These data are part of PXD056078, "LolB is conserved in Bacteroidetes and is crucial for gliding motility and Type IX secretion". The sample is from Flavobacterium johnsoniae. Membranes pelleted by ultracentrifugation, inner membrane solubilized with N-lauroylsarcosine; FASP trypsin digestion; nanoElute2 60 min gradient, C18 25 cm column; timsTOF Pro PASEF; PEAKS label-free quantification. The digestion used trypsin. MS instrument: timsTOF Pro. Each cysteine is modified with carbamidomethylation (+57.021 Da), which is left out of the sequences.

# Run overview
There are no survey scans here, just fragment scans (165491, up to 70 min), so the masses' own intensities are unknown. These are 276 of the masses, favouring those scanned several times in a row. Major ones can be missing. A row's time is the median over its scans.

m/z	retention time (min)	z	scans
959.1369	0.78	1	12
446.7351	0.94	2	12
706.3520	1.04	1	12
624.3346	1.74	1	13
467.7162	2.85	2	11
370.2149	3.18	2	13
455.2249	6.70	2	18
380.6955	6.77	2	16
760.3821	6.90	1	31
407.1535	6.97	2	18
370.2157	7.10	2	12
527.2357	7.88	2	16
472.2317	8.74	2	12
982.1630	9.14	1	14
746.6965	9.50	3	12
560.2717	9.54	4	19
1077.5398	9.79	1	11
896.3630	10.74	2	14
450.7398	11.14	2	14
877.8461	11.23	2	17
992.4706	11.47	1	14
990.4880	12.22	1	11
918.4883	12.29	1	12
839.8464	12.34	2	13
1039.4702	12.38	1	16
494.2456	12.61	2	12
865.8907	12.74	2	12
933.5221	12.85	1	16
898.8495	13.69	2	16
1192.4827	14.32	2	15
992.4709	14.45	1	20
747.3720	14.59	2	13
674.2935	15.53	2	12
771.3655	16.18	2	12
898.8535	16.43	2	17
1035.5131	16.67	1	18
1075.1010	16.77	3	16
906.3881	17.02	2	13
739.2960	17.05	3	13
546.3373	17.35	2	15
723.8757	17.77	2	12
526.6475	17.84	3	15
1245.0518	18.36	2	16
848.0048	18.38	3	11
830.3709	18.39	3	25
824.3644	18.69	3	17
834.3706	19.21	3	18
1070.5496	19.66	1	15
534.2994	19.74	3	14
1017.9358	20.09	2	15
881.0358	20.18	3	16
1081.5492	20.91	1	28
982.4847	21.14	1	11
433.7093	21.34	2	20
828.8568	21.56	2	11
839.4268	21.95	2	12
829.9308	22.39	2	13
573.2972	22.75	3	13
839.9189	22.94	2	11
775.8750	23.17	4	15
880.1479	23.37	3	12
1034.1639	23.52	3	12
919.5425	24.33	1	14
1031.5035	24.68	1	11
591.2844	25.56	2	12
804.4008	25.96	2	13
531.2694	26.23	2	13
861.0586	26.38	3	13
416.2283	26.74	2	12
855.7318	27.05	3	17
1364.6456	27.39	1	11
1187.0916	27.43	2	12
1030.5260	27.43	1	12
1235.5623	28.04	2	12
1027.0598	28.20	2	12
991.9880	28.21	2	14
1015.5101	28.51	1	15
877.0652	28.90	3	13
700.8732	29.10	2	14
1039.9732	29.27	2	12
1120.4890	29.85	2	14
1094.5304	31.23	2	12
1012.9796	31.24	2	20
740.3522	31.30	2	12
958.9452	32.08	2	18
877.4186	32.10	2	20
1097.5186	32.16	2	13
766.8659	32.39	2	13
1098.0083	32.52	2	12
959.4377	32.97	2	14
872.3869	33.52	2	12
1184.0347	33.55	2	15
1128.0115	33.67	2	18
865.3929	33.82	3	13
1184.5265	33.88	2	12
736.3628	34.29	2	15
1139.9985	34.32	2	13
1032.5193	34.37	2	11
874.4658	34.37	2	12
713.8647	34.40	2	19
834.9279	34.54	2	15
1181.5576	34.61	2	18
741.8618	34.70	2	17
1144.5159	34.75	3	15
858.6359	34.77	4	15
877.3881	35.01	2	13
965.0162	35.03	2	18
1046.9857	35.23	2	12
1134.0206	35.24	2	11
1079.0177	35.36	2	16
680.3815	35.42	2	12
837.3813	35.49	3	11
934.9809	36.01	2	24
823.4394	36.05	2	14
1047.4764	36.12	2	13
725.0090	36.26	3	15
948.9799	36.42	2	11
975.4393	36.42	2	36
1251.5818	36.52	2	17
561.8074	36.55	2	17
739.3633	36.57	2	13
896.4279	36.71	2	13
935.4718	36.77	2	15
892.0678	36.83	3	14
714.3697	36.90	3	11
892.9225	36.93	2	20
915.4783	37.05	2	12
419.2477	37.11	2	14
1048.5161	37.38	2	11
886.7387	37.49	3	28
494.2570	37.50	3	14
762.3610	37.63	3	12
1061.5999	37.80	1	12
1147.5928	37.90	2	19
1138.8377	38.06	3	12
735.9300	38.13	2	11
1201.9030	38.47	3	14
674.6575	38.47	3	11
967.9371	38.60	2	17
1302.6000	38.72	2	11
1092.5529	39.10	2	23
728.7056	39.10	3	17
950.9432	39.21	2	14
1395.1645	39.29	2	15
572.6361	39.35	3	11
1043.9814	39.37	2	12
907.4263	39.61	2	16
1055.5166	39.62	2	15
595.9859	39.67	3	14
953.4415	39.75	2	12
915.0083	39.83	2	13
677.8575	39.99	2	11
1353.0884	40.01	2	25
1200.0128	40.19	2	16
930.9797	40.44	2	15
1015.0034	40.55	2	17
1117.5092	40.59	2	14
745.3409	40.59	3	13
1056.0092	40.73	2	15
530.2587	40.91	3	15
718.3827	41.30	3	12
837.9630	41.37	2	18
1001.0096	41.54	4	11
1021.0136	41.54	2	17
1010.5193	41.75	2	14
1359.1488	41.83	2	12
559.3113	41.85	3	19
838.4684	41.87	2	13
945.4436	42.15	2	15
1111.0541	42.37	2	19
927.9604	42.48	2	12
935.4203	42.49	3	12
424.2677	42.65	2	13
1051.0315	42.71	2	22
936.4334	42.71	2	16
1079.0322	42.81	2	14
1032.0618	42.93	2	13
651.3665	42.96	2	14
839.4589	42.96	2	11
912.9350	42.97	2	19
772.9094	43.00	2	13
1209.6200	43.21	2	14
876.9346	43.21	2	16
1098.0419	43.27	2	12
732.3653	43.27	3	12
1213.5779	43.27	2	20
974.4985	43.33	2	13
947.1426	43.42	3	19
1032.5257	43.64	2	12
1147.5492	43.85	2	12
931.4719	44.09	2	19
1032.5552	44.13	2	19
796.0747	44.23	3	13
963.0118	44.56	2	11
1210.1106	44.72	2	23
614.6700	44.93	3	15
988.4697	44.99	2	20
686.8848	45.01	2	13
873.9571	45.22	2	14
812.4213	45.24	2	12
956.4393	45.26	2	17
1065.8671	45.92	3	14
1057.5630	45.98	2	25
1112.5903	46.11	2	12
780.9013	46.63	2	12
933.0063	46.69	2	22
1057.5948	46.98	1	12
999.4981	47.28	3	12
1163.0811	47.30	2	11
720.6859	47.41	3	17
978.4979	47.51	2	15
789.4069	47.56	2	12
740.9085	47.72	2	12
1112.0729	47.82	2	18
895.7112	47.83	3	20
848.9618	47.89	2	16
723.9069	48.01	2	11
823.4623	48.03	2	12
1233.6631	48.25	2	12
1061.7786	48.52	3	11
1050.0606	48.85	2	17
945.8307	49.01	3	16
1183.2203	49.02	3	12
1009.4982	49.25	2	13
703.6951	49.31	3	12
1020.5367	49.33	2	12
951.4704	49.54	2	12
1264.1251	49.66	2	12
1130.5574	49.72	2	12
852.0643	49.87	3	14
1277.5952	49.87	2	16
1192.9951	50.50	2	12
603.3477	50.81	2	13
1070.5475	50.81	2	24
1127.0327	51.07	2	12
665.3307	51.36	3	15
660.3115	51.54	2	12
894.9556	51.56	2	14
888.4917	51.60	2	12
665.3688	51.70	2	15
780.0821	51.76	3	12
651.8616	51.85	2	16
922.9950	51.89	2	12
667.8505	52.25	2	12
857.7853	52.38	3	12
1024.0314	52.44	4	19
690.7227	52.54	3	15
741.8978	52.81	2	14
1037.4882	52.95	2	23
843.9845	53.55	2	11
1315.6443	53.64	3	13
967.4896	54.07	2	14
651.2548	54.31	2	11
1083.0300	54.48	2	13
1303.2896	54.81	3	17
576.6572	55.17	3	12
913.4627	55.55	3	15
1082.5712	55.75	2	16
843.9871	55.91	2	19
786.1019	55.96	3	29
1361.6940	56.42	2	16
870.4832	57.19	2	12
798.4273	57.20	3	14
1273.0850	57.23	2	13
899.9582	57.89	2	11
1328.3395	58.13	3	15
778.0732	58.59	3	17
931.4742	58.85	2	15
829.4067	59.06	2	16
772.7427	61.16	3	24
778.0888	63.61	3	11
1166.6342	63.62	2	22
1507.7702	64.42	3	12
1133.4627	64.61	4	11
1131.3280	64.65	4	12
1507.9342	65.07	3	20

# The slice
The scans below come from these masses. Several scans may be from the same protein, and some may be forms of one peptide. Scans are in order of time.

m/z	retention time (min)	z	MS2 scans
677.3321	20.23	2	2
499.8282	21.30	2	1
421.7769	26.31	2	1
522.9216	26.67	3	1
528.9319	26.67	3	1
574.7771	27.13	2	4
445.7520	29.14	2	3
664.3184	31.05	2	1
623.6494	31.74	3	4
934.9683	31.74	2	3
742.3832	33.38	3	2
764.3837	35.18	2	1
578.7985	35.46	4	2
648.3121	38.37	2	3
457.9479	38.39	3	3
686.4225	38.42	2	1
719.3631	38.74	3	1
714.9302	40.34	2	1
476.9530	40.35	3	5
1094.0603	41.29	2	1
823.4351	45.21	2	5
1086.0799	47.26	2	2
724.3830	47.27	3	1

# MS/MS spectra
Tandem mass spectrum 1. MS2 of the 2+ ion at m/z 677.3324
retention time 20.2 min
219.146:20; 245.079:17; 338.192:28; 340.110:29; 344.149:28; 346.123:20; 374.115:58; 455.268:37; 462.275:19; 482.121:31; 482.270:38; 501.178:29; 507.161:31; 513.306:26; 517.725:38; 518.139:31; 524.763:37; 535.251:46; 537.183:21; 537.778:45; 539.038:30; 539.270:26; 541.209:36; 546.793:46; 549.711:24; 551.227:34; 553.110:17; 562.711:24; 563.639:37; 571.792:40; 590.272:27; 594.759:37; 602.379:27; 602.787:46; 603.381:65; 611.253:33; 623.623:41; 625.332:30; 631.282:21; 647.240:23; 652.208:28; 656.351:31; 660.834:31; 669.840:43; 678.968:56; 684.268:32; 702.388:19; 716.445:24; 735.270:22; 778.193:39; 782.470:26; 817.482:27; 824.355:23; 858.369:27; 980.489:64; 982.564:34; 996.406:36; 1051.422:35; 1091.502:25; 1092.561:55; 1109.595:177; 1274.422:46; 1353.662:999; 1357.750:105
Putative IDs:
#1 DEEYTNVKLDK, probability 90%
Fragment assignments: 245.079 is b2, 346.123 is a3, 374.115 is b3, 482.270 is y8-NH3 2+, 537.183 is b4, 546.793 is y9-NH3 2+, 602.379 is y5, 817.482 is y7, 1092.561 is y9-NH3, 1109.595 is y9, 1353.662 is precursor

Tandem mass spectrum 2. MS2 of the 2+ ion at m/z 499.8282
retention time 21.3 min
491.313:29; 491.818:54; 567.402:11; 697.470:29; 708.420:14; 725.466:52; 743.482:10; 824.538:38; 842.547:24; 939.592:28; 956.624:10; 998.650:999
Putative IDs:
#1 RVVIVSAVR, probability 90%
Fragment assignments: 491.313 is precursor-NH3 2+, 567.402 is b5, 697.470 is a7, 725.466 is b7, 743.482 is y7, 824.538 is b8, 842.547 is y8, 998.650 is precursor

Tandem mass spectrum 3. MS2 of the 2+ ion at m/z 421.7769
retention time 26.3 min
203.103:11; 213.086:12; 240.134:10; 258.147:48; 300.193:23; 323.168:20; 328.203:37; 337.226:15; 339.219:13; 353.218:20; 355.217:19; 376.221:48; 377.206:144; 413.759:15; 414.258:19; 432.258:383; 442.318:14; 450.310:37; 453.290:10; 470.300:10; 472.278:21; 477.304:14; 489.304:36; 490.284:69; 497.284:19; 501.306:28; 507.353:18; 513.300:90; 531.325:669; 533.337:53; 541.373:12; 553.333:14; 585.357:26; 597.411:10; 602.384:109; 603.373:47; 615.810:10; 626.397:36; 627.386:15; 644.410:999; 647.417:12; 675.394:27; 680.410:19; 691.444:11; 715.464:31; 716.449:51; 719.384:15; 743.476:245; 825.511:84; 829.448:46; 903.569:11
Putative IDs:
#1 VVIVSAVR, probability 99%
Fragment assignments: 240.134 is internal VSA-H2O, 258.147 is internal VSA, 300.193 is internal IVS, 328.203 is y3-NH3, 432.258 is y4, 531.325 is y5, 626.397 is y6-H2O, 627.386 is y6-NH3, 644.410 is y6, 743.476 is y7

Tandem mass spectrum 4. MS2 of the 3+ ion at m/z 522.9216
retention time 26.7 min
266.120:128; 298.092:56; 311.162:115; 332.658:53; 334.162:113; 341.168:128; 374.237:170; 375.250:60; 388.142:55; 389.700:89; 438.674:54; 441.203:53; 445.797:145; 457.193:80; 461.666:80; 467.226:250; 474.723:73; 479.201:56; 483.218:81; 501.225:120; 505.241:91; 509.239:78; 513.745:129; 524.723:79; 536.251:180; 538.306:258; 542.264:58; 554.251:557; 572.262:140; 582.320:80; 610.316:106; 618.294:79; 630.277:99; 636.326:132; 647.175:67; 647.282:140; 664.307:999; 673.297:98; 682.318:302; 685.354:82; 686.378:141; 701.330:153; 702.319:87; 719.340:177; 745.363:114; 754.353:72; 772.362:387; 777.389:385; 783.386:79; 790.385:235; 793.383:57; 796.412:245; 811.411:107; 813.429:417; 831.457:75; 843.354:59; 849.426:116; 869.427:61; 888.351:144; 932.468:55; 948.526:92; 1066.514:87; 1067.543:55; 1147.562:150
Putative IDs:
#1 EKQDAFAIQS(-h2o)YER, probability 85%
Fragment assignments: 332.658 is y5 2+, 467.226 is y3, 483.218 is b4-H2O, 501.225 is b4, 536.251 is y4, 542.264 is b10-NH3 2+, 554.251 is b5-H2O, 572.262 is b5, 647.282 is y5-NH3, 664.307 is y5, 701.330 is b6-H2O, 702.319 is b6-NH3, 719.340 is b6, 772.362 is b7-H2O, 777.389 is y6, 790.385 is b7, 1066.514 is y9

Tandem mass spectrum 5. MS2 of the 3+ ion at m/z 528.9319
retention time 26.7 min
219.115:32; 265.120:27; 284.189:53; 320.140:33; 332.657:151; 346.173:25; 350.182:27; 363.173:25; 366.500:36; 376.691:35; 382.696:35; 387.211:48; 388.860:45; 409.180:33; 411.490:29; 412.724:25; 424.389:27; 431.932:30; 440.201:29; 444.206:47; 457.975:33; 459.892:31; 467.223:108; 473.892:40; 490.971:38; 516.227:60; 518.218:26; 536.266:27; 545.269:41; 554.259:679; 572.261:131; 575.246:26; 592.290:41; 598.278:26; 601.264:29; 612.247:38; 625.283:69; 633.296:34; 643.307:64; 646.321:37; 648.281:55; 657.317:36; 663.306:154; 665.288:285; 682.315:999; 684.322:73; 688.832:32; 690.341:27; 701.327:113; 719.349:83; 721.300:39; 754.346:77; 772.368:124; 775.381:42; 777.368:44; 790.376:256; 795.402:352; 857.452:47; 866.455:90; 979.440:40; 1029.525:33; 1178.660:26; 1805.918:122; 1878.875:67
Relative to scan 4, this peptide measures about 18.03 Da heavier. Shared peaks include scan 4's b5, b6, b7 and y3. Moved by the same mass: that scan's y6 to 795.402.
Putative IDs:
#1 EKQDAFAIQSYER, probability 90%
Fragment assignments: 219.115 is internal AF, 332.657 is y5-H2O 2+, 467.223 is y3, 554.259 is y4, 572.261 is b5, 665.288 is y5-NH3, 682.315 is y5, 701.327 is b6-H2O, 719.349 is b6, 772.368 is b7-H2O, 790.376 is b7, 795.402 is y6

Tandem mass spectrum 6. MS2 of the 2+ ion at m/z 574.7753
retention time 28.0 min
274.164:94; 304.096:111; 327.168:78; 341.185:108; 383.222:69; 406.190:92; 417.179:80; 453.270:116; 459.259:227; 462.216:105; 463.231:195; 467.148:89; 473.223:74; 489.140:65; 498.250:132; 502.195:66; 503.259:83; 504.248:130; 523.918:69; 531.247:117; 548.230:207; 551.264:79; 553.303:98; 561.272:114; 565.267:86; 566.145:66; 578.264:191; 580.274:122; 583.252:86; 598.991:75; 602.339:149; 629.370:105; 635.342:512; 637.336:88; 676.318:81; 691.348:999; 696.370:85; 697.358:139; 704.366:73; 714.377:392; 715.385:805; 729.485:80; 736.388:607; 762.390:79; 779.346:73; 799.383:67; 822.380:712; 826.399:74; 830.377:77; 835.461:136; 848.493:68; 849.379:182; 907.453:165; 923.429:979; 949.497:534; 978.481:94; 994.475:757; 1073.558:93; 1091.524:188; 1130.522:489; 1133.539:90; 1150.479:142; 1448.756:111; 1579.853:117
Putative IDs:
#1 GPATMLDGMQK, probability 99%
Fragment assignments: 304.096 is internal DGM, 327.168 is b4, 417.179 is internal MLDG, 462.216 is y8 2+, 463.231 is y4, 578.264 is y5, 691.348 is y6, 822.380 is y7, 923.429 is y8, 994.475 is y9, 1091.524 is y10

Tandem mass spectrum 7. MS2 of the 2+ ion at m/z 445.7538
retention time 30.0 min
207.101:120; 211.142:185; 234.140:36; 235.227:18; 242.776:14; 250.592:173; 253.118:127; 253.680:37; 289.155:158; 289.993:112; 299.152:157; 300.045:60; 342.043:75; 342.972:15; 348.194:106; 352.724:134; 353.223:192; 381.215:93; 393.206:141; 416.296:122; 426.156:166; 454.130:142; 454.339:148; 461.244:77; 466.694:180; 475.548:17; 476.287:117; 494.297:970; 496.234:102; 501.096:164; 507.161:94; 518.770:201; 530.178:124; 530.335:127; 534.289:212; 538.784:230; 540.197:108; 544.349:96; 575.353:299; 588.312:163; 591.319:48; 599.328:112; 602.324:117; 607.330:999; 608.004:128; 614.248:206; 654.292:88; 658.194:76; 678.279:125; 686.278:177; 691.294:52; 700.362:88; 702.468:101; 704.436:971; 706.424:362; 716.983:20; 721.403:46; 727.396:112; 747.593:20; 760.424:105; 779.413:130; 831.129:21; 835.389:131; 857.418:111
Putative IDs:
#1 GEPIIFSK, probability 30%
Fragment assignments: 348.194 is internal IFS, 352.724 is y6 2+, 381.215 is y3, 476.287 is y4-H2O, 494.297 is y4, 704.436 is y6

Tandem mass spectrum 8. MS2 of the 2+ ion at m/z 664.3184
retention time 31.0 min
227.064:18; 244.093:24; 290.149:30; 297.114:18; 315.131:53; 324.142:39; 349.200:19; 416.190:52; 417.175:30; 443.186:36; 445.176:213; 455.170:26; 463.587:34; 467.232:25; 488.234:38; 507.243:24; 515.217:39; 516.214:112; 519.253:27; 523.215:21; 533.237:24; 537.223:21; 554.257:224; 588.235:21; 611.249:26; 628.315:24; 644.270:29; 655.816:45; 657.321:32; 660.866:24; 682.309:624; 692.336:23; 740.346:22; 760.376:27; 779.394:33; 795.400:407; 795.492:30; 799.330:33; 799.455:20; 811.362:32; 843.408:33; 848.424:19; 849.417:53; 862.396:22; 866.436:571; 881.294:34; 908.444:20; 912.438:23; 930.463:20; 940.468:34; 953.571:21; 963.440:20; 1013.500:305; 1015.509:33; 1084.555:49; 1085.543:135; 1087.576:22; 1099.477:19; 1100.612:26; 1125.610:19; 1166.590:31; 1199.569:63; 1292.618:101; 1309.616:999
Compared with scan 5, the neutral mass is about 257.15 Da lighter. The peaks in common include that scan's y3, y4, y5 and y6. Shifted by that mass: scan 5's b7 to 533.237 (b5 here).
Putative IDs:
#1 QDAFAIQSYER, probability 99%
Fragment assignments: 227.064 is b2-NH3, 244.093 is b2, 290.149 is internal AFA, 297.114 is b3-H2O, 315.131 is b3, 445.176 is b4-NH3, 467.232 is y3, 515.217 is b5-H2O, 516.214 is b5-NH3, 533.237 is b5, 537.223 is y4-NH3, 554.257 is y4, 628.315 is b6-H2O, 682.309 is y5, 795.400 is y6, 843.408 is b8-H2O, 848.424 is y7-H2O, 849.417 is y7-NH3, 866.436 is y7, 1013.500 is y8, 1084.555 is y9, 1199.569 is y10

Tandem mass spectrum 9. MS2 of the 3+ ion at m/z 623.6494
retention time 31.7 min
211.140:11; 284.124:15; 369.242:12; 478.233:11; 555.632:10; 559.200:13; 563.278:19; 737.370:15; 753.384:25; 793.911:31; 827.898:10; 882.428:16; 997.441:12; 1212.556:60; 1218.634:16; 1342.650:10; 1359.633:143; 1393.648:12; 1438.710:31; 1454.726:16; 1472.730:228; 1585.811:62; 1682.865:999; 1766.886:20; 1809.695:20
Putative IDs:
#1 GEPIIFSKDEEYTNVK, probability 99%
Fragment assignments: 284.124 is b3, 478.233 is internal FSKD, 563.278 is y9 2+, 753.384 is y6, 882.428 is y7, 997.441 is y8, 1212.556 is y10, 1359.633 is y11, 1454.726 is y12-H2O, 1472.730 is y12, 1585.811 is y13, 1682.865 is y14

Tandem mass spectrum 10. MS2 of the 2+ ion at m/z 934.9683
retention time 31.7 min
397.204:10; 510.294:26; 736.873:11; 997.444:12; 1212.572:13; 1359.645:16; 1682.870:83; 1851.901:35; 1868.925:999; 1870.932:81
The same neutral mass as scan 9, in a different charge state and at about the same time. The peaks in common include scan 9's y8, y10, y11 and y14.
Putative IDs:
#1 GEPIIFSKDEEYTNVK, probability 90%
Fragment assignments: 397.204 is b4, 510.294 is b5, 736.873 is y12 2+, 997.444 is y8, 1212.572 is y10, 1359.645 is y11, 1682.870 is y14, 1868.925 is precursor

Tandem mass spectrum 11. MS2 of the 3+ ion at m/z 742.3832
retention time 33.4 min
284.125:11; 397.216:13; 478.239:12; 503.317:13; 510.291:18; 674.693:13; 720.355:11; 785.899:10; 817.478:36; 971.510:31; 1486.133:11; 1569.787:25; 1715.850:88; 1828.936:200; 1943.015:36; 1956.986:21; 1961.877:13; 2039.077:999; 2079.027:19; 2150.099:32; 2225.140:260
Compared with scan 9, this peptide measures about 356.20 Da heavier. The peaks in common include scan 9's b3. Moved by the same mass: scan 9's y11 to 1715.850 (y14 here), y12 to 1828.936 (y15 here), y14 to 2039.077 (y17 here).
Putative IDs:
#1 GEPIIFSKDEEYTNVKLDK, probability 90%
Fragment assignments: 284.125 is b3, 397.216 is b4, 503.317 is y4, 510.291 is b5, 817.478 is y7, 971.510 is y16 2+, 1715.850 is y14, 1828.936 is y15, 2039.077 is y17, 2079.027 is b18, 2150.099 is y18-H2O, 2225.140 is precursor

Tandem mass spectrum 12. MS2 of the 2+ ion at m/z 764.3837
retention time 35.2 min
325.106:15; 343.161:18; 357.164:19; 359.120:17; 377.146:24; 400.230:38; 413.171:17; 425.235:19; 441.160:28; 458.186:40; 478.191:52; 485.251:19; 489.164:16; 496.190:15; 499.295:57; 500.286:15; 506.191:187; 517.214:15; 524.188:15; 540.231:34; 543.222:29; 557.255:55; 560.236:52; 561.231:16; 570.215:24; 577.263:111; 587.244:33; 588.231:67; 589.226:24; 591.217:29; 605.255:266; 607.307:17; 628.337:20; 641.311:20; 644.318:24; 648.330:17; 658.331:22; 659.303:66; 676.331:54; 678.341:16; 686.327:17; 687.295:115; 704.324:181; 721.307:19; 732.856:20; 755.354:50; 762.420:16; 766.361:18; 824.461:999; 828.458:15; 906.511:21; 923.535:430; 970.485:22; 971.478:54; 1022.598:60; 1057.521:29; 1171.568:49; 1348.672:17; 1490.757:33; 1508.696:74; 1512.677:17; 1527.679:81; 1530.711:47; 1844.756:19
Putative IDs:
#1 FDNEVVPVEVPQR, probability 90%
Fragment assignments: 343.161 is internal NEV, 359.120 is internal DNE, 377.146 is b3, 400.230 is y3, 458.186 is internal DNEV, 478.191 is a4, 489.164 is b4-NH3, 499.295 is y4, 506.191 is b4, 577.263 is a5, 587.244 is b5-H2O, 588.231 is b5-NH3, 605.255 is b5, 628.337 is y5, 676.331 is a6, 687.295 is b6-NH3, 704.324 is b6, 824.461 is y7, 906.511 is y8-NH3, 923.535 is y8, 1022.598 is y9

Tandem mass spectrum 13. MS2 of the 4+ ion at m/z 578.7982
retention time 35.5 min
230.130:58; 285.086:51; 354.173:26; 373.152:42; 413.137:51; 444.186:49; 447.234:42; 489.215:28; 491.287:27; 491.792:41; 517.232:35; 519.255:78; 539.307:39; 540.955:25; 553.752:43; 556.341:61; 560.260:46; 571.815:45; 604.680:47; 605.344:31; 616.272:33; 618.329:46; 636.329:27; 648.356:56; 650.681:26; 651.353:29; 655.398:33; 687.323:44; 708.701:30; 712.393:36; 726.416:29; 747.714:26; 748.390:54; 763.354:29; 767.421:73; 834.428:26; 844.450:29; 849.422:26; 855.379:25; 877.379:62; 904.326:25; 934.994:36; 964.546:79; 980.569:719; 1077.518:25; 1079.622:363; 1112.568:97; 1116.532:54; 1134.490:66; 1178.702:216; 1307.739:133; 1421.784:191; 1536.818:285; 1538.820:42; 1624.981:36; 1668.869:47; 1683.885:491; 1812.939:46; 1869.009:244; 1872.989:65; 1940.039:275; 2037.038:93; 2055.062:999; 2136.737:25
Putative IDs:
#1 AWDAGKFDNEVVPVEVPQRR, probability 99%
Fragment assignments: 230.130 is a2, 373.152 is b3, 444.186 is b4, 539.307 is y4-NH3, 556.341 is y4, 655.398 is y5, 747.714 is y19 3+, 767.421 is y6-NH3, 934.994 is y16 2+, 980.569 is y8, 1079.622 is y9, 1112.568 is y19-NH3 2+, 1134.490 is b10, 1178.702 is y10, 1307.739 is y11, 1421.784 is y12, 1536.818 is y13, 1683.885 is y14, 1869.009 is y16, 1940.039 is y17, 2037.038 is y18-H2O, 2055.062 is y18

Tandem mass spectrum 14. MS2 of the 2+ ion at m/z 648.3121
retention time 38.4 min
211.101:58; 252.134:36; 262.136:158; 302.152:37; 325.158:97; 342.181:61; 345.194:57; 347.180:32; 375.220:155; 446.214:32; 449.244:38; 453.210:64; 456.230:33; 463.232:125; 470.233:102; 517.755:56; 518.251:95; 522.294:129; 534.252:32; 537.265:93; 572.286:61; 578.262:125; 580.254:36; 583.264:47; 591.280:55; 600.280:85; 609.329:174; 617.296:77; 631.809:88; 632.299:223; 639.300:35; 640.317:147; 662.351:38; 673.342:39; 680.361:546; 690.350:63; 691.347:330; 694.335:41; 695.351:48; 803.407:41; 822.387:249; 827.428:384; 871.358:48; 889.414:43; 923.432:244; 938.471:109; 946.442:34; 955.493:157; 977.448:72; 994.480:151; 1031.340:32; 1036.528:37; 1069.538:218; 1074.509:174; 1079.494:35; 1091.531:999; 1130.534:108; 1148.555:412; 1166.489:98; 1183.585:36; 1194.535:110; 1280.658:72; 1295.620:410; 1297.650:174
Against scan 6, the neutral mass is about 147.07 Da heavier. Recurring here: that scan's y4, y5, y6, y7, y8, y9 and y10.
Putative IDs:
#1 FGPATMLDGMQK, probability 99%
Fragment assignments: 302.152 is b3, 446.214 is y4-NH3, 453.210 is y8-H2O 2+, 456.230 is b5-H2O, 463.232 is y4, 537.265 is y10-H2O 2+, 578.262 is y5, 639.300 is precursor-H2O 2+, 673.342 is y6-H2O, 691.347 is y6, 822.387 is y7, 923.432 is y8, 977.448 is y9-NH3, 994.480 is y9, 1074.509 is y10-NH3, 1091.531 is y10, 1130.534 is y11-H2O, 1148.555 is y11, 1295.620 is precursor

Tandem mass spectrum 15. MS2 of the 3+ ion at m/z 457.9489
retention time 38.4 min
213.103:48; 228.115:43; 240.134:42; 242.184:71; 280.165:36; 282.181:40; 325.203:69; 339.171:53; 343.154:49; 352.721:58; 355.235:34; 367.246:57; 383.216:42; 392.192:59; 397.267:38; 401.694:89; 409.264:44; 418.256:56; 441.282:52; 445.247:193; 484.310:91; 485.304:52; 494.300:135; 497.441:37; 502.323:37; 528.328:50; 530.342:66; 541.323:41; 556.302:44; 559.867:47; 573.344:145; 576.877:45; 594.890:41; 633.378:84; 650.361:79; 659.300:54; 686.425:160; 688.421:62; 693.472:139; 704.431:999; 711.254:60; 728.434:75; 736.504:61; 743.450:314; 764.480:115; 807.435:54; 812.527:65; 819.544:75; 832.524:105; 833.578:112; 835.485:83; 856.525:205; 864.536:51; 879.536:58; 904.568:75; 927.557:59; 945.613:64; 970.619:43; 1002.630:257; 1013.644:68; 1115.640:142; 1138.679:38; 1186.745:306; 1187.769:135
Putative IDs:
#1 ANALGLKPLAYIK, probability 99%
Fragment assignments: 242.184 is y2-H2O, 282.181 is internal PLA, 352.721 is y6 2+, 355.235 is internal ALGL, 494.300 is y4, 704.431 is y6, 832.524 is y7, 945.613 is y8, 1002.630 is y9, 1186.745 is y11

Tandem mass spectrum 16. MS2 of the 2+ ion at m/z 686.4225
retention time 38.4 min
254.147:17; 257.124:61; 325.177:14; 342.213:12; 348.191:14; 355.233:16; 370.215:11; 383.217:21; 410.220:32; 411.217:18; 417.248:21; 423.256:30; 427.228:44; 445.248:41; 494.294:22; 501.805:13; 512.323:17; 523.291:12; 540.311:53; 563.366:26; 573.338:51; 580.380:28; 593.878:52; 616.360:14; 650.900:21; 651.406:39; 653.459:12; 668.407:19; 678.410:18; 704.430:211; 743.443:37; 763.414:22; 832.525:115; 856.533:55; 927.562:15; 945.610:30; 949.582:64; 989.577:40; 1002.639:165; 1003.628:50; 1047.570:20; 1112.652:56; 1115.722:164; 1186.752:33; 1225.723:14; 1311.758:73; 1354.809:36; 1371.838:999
The same neutral mass as scan 15, in a different charge state and at about the same time. The peaks in common include that scan's y4, y6, y7, y8, y9 and y11.
Putative IDs:
#1 ANALGLKPLAYIK, probability 99%
Fragment assignments: 257.124 is b3, 348.191 is internal LAY, 355.233 is internal ALGL, 423.256 is y3, 427.228 is b5, 494.294 is y4, 523.291 is b6-NH3, 540.311 is b6, 593.878 is y11 2+, 650.900 is y12 2+, 668.407 is b7, 704.430 is y6, 832.525 is y7, 945.610 is y8, 949.582 is b10, 1002.639 is y9, 1112.652 is b11, 1115.722 is y10, 1186.752 is y11, 1225.723 is b12, 1371.838 is precursor

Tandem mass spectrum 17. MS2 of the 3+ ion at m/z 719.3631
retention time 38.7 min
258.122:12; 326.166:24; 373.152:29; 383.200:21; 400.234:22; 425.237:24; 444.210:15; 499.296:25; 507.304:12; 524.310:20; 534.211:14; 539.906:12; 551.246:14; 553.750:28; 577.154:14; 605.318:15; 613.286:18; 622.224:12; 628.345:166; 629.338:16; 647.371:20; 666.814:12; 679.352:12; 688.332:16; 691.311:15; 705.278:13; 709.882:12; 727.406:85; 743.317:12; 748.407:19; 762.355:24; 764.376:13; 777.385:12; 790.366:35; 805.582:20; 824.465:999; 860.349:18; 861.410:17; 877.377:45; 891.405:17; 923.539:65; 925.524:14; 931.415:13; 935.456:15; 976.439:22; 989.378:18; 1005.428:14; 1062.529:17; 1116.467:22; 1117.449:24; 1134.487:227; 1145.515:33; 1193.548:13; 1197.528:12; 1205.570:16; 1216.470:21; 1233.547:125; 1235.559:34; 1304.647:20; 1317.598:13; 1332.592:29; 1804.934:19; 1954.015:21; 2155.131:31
Compared with scan 13, the neutral mass is about 156.10 Da lighter. The peaks in common include that scan's b3 and b10. Moved by the same mass: that scan's y4 to 400.234 (y3 here), y5 to 499.296 (y4 here), y8 to 824.465 (y7 here), y9 to 923.539 (y8 here).
Putative IDs:
#1 AWDAGKFDNEVVPVEVPQR, probability 99%
Fragment assignments: 258.122 is b2, 373.152 is b3, 383.200 is y3-NH3, 400.234 is y3, 425.237 is internal EVVP, 499.296 is y4, 628.345 is y5, 666.814 is b12 2+, 727.406 is y6, 824.465 is y7, 891.405 is b8, 923.539 is y8, 1005.428 is b9, 1116.467 is b10-H2O, 1117.449 is b10-NH3, 1134.487 is b10, 1233.547 is b11

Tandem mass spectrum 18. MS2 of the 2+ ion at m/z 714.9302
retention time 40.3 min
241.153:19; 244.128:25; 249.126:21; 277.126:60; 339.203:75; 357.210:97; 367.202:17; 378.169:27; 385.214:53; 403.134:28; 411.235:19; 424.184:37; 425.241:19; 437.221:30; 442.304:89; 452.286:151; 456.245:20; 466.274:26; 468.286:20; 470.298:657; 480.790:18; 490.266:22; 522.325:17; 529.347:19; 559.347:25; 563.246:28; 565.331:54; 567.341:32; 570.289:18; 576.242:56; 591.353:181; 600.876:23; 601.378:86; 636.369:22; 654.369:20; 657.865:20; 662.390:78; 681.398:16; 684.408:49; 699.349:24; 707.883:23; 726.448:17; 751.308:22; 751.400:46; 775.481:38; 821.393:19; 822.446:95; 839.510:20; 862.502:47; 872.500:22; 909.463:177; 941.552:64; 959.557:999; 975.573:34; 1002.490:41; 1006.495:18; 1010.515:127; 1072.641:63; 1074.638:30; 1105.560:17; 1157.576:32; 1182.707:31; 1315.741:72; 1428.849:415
Putative IDs:
#1 LDKIPSLAPVFTK, probability 99%
Fragment assignments: 244.128 is internal DK, 249.126 is internal FT, 339.203 is b3-H2O, 357.210 is b3, 411.235 is b8-NH3 2+, 442.304 is a4, 452.286 is b4-H2O, 468.286 is b9 2+, 470.298 is b4, 565.331 is internal PSLAPV, 567.341 is b5, 591.353 is y5, 600.876 is y11 2+, 636.369 is b6-H2O, 654.369 is b6, 662.390 is y6, 775.481 is y7, 862.502 is y8, 941.552 is y9-H2O, 959.557 is y9, 1072.641 is y10, 1182.707 is y11-H2O, 1315.741 is y12, 1428.849 is precursor

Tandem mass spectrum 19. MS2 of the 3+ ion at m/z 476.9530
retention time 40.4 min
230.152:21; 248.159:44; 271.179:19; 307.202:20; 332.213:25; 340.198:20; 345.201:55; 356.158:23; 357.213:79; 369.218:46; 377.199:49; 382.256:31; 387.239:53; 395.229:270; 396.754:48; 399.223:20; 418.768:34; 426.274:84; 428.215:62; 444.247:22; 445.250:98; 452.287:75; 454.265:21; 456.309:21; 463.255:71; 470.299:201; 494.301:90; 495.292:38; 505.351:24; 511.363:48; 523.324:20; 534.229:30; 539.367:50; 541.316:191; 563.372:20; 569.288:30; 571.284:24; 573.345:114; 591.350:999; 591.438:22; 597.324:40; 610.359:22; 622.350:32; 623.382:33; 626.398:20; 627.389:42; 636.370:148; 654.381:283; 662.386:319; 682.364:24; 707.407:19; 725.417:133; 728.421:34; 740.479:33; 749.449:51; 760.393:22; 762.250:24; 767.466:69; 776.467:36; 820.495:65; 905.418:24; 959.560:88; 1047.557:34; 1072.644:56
Same neutral mass as scan 18, at another charge and at about the same time. Shared peaks include scan 18's b3, b4, b6, y5, y6, y9 and y10.
Putative IDs:
#1 LDKIPSLAPVFTK, probability 99%
Fragment assignments: 230.152 is y2-H2O, 248.159 is y2, 357.213 is b3, 395.229 is y3, 426.274 is internal KIPS, 452.287 is b4-H2O, 454.265 is internal DKIP, 470.299 is b4, 494.301 is y4, 573.345 is y5-H2O, 591.350 is y5, 636.370 is b6-H2O, 654.381 is b6, 662.386 is y6, 749.449 is b7-H2O, 767.466 is b7, 820.495 is b8-H2O, 959.560 is y9, 1072.644 is y10

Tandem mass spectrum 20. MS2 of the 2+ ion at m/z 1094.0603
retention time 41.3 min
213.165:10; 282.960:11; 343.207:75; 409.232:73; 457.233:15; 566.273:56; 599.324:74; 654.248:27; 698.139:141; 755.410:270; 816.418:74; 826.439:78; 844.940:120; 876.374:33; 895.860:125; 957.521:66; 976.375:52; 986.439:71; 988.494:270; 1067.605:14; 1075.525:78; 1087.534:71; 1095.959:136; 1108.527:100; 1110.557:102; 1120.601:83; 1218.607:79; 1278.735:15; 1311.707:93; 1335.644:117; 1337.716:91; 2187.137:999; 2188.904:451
Putative IDs:
#1 LVDEVFM(ox)GNVIQAGVGQAPAR, probability 90%
Fragment assignments: 343.207 is y3, 457.233 is b4, 599.324 is y6, 755.410 is y8, 816.418 is y16 2+, 826.439 is y9, 1067.605 is y11, 1337.716 is y14

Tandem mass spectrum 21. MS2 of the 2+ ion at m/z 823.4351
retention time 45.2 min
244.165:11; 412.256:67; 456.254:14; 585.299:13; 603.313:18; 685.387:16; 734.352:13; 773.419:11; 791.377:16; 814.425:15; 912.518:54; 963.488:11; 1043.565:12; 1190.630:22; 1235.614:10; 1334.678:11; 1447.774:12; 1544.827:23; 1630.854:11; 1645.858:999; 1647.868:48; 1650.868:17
Putative IDs:
#1 TPIGSFMGGLSSVPAPK, probability 99%
Fragment assignments: 244.165 is y2, 412.256 is y4, 456.254 is b5, 585.299 is b6-H2O, 603.313 is b6, 685.387 is y7, 734.352 is b7, 791.377 is b8, 814.425 is precursor-H2O 2+, 912.518 is y10, 1043.565 is y11, 1190.630 is y12, 1334.678 is y14, 1447.774 is y15, 1544.827 is y16, 1645.858 is precursor

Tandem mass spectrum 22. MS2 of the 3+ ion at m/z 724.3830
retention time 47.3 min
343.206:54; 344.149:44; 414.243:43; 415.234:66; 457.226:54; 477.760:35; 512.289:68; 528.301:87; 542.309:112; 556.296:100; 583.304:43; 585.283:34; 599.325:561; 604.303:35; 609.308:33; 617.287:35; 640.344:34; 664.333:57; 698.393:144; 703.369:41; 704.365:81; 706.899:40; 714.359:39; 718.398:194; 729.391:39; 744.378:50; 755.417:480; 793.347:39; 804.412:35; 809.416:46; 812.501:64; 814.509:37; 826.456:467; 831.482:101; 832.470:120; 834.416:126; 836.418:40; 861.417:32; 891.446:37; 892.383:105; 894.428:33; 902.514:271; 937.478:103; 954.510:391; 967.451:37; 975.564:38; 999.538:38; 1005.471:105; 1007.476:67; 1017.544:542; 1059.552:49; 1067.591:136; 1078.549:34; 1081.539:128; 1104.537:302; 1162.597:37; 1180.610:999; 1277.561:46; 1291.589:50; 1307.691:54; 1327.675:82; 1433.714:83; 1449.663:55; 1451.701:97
Compared with scan 20, the neutral mass is about 15.98 Da lighter. Recurring here: scan 20's b4, y3, y6, y8, y9 and y11.
Putative IDs:
#1 LVDEVFMGNVIQAGVGQAPAR, probability 99%
Fragment assignments: 343.206 is y3, 414.243 is y4, 457.226 is b4, 477.760 is y10 2+, 528.301 is a5, 542.309 is y5, 556.296 is b5, 599.325 is y6, 698.393 is y7, 703.369 is b6, 755.417 is y8, 809.416 is y9-NH3, 826.456 is y9, 834.416 is b7, 937.478 is y10-NH3, 954.510 is y10, 1005.471 is b9, 1067.591 is y11, 1104.537 is b10, 1327.675 is b12-H2O

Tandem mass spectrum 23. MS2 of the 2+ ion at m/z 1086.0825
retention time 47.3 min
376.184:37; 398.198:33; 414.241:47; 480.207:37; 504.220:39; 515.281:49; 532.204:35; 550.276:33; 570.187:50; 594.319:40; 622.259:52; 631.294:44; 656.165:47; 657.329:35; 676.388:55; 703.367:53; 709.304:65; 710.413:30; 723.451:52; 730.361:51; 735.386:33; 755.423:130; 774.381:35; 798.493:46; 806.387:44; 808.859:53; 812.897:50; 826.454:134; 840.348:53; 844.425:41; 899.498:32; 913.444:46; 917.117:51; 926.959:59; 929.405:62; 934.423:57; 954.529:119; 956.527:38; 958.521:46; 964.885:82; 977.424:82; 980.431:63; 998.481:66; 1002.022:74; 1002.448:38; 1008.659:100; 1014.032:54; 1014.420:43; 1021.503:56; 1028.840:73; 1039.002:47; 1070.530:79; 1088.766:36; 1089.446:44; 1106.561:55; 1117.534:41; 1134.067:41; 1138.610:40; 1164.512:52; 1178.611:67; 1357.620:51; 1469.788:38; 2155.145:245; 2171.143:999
Same neutral mass as scan 22, in a different charge state and at about the same time. Shared peaks include scan 22's b6, y4, y8, y9 and y10.
Putative IDs:
#1 LVDEVFMGNVIQAGVGQAPAR, probability 90%
Fragment assignments: 414.241 is y4, 703.367 is b6, 755.423 is y8, 826.454 is y9, 954.529 is y10, 2171.143 is precursor

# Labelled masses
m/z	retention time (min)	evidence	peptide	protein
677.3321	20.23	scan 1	DEEYTNVKLDK	acetyl-CoA C-acetyltransferase (A5FB08)
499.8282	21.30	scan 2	RVVIVSAVR	acetyl-CoA C-acetyltransferase (A5FB08)
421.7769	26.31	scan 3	VVIVSAVR	acetyl-CoA C-acetyltransferase (A5FB08)
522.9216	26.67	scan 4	EKQDAFAIQS(-h2o)YER	acetyl-CoA C-acetyltransferase (A5FB08)
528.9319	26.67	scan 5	EKQDAFAIQSYER	acetyl-CoA C-acetyltransferase (A5FB08)
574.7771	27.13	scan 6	GPATMLDGMQK	acetyl-CoA C-acetyltransferase (A5FB08)
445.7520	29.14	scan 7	GEPIIFSK (only a guess)	acetyl-CoA C-acetyltransferase (A5FB08), if the peptide is right
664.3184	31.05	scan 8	QDAFAIQSYER	acetyl-CoA C-acetyltransferase (A5FB08)
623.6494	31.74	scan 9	GEPIIFSKDEEYTNVK	acetyl-CoA C-acetyltransferase (A5FB08)
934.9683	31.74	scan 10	GEPIIFSKDEEYTNVK	acetyl-CoA C-acetyltransferase (A5FB08)
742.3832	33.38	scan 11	GEPIIFSKDEEYTNVKLDK	acetyl-CoA C-acetyltransferase (A5FB08)
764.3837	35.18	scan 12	FDNEVVPVEVPQR	acetyl-CoA C-acetyltransferase (A5FB08)
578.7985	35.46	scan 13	AWDAGKFDNEVVPVEVPQRR	acetyl-CoA C-acetyltransferase (A5FB08)
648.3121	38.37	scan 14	FGPATMLDGMQK	acetyl-CoA C-acetyltransferase (A5FB08)
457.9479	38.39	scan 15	ANALGLKPLAYIK	acetyl-CoA C-acetyltransferase (A5FB08)
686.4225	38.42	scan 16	ANALGLKPLAYIK	acetyl-CoA C-acetyltransferase (A5FB08)
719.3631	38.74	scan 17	AWDAGKFDNEVVPVEVPQR	acetyl-CoA C-acetyltransferase (A5FB08)
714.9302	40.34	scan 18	LDKIPSLAPVFTK	acetyl-CoA C-acetyltransferase (A5FB08)
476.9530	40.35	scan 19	LDKIPSLAPVFTK	acetyl-CoA C-acetyltransferase (A5FB08)
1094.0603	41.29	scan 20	LVDEVFM(ox)GNVIQAGVGQAPAR	acetyl-CoA C-acetyltransferase (A5FB08)
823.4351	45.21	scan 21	TPIGSFMGGLSSVPAPK	acetyl-CoA C-acetyltransferase (A5FB08)
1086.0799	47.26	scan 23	LVDEVFMGNVIQAGVGQAPAR	acetyl-CoA C-acetyltransferase (A5FB08)
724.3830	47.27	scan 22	LVDEVFMGNVIQAGVGQAPAR	acetyl-CoA C-acetyltransferase (A5FB08)

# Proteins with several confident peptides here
- Scans 1, 2, 3, 4, 5, 6, 8, 9, 10, 11, 12, 13, 14, 15, 16, 17, 18, 19, 20, 21, 22 and 23: 16 peptides of acetyl-CoA C-acetyltransferase (Fjoh_4612, A5FB08). These scans cover residues 4-29, 48-68, 134-145, 173-185, 189-237 and 264-276 of its 392 residues. Scan 7 may belong here too.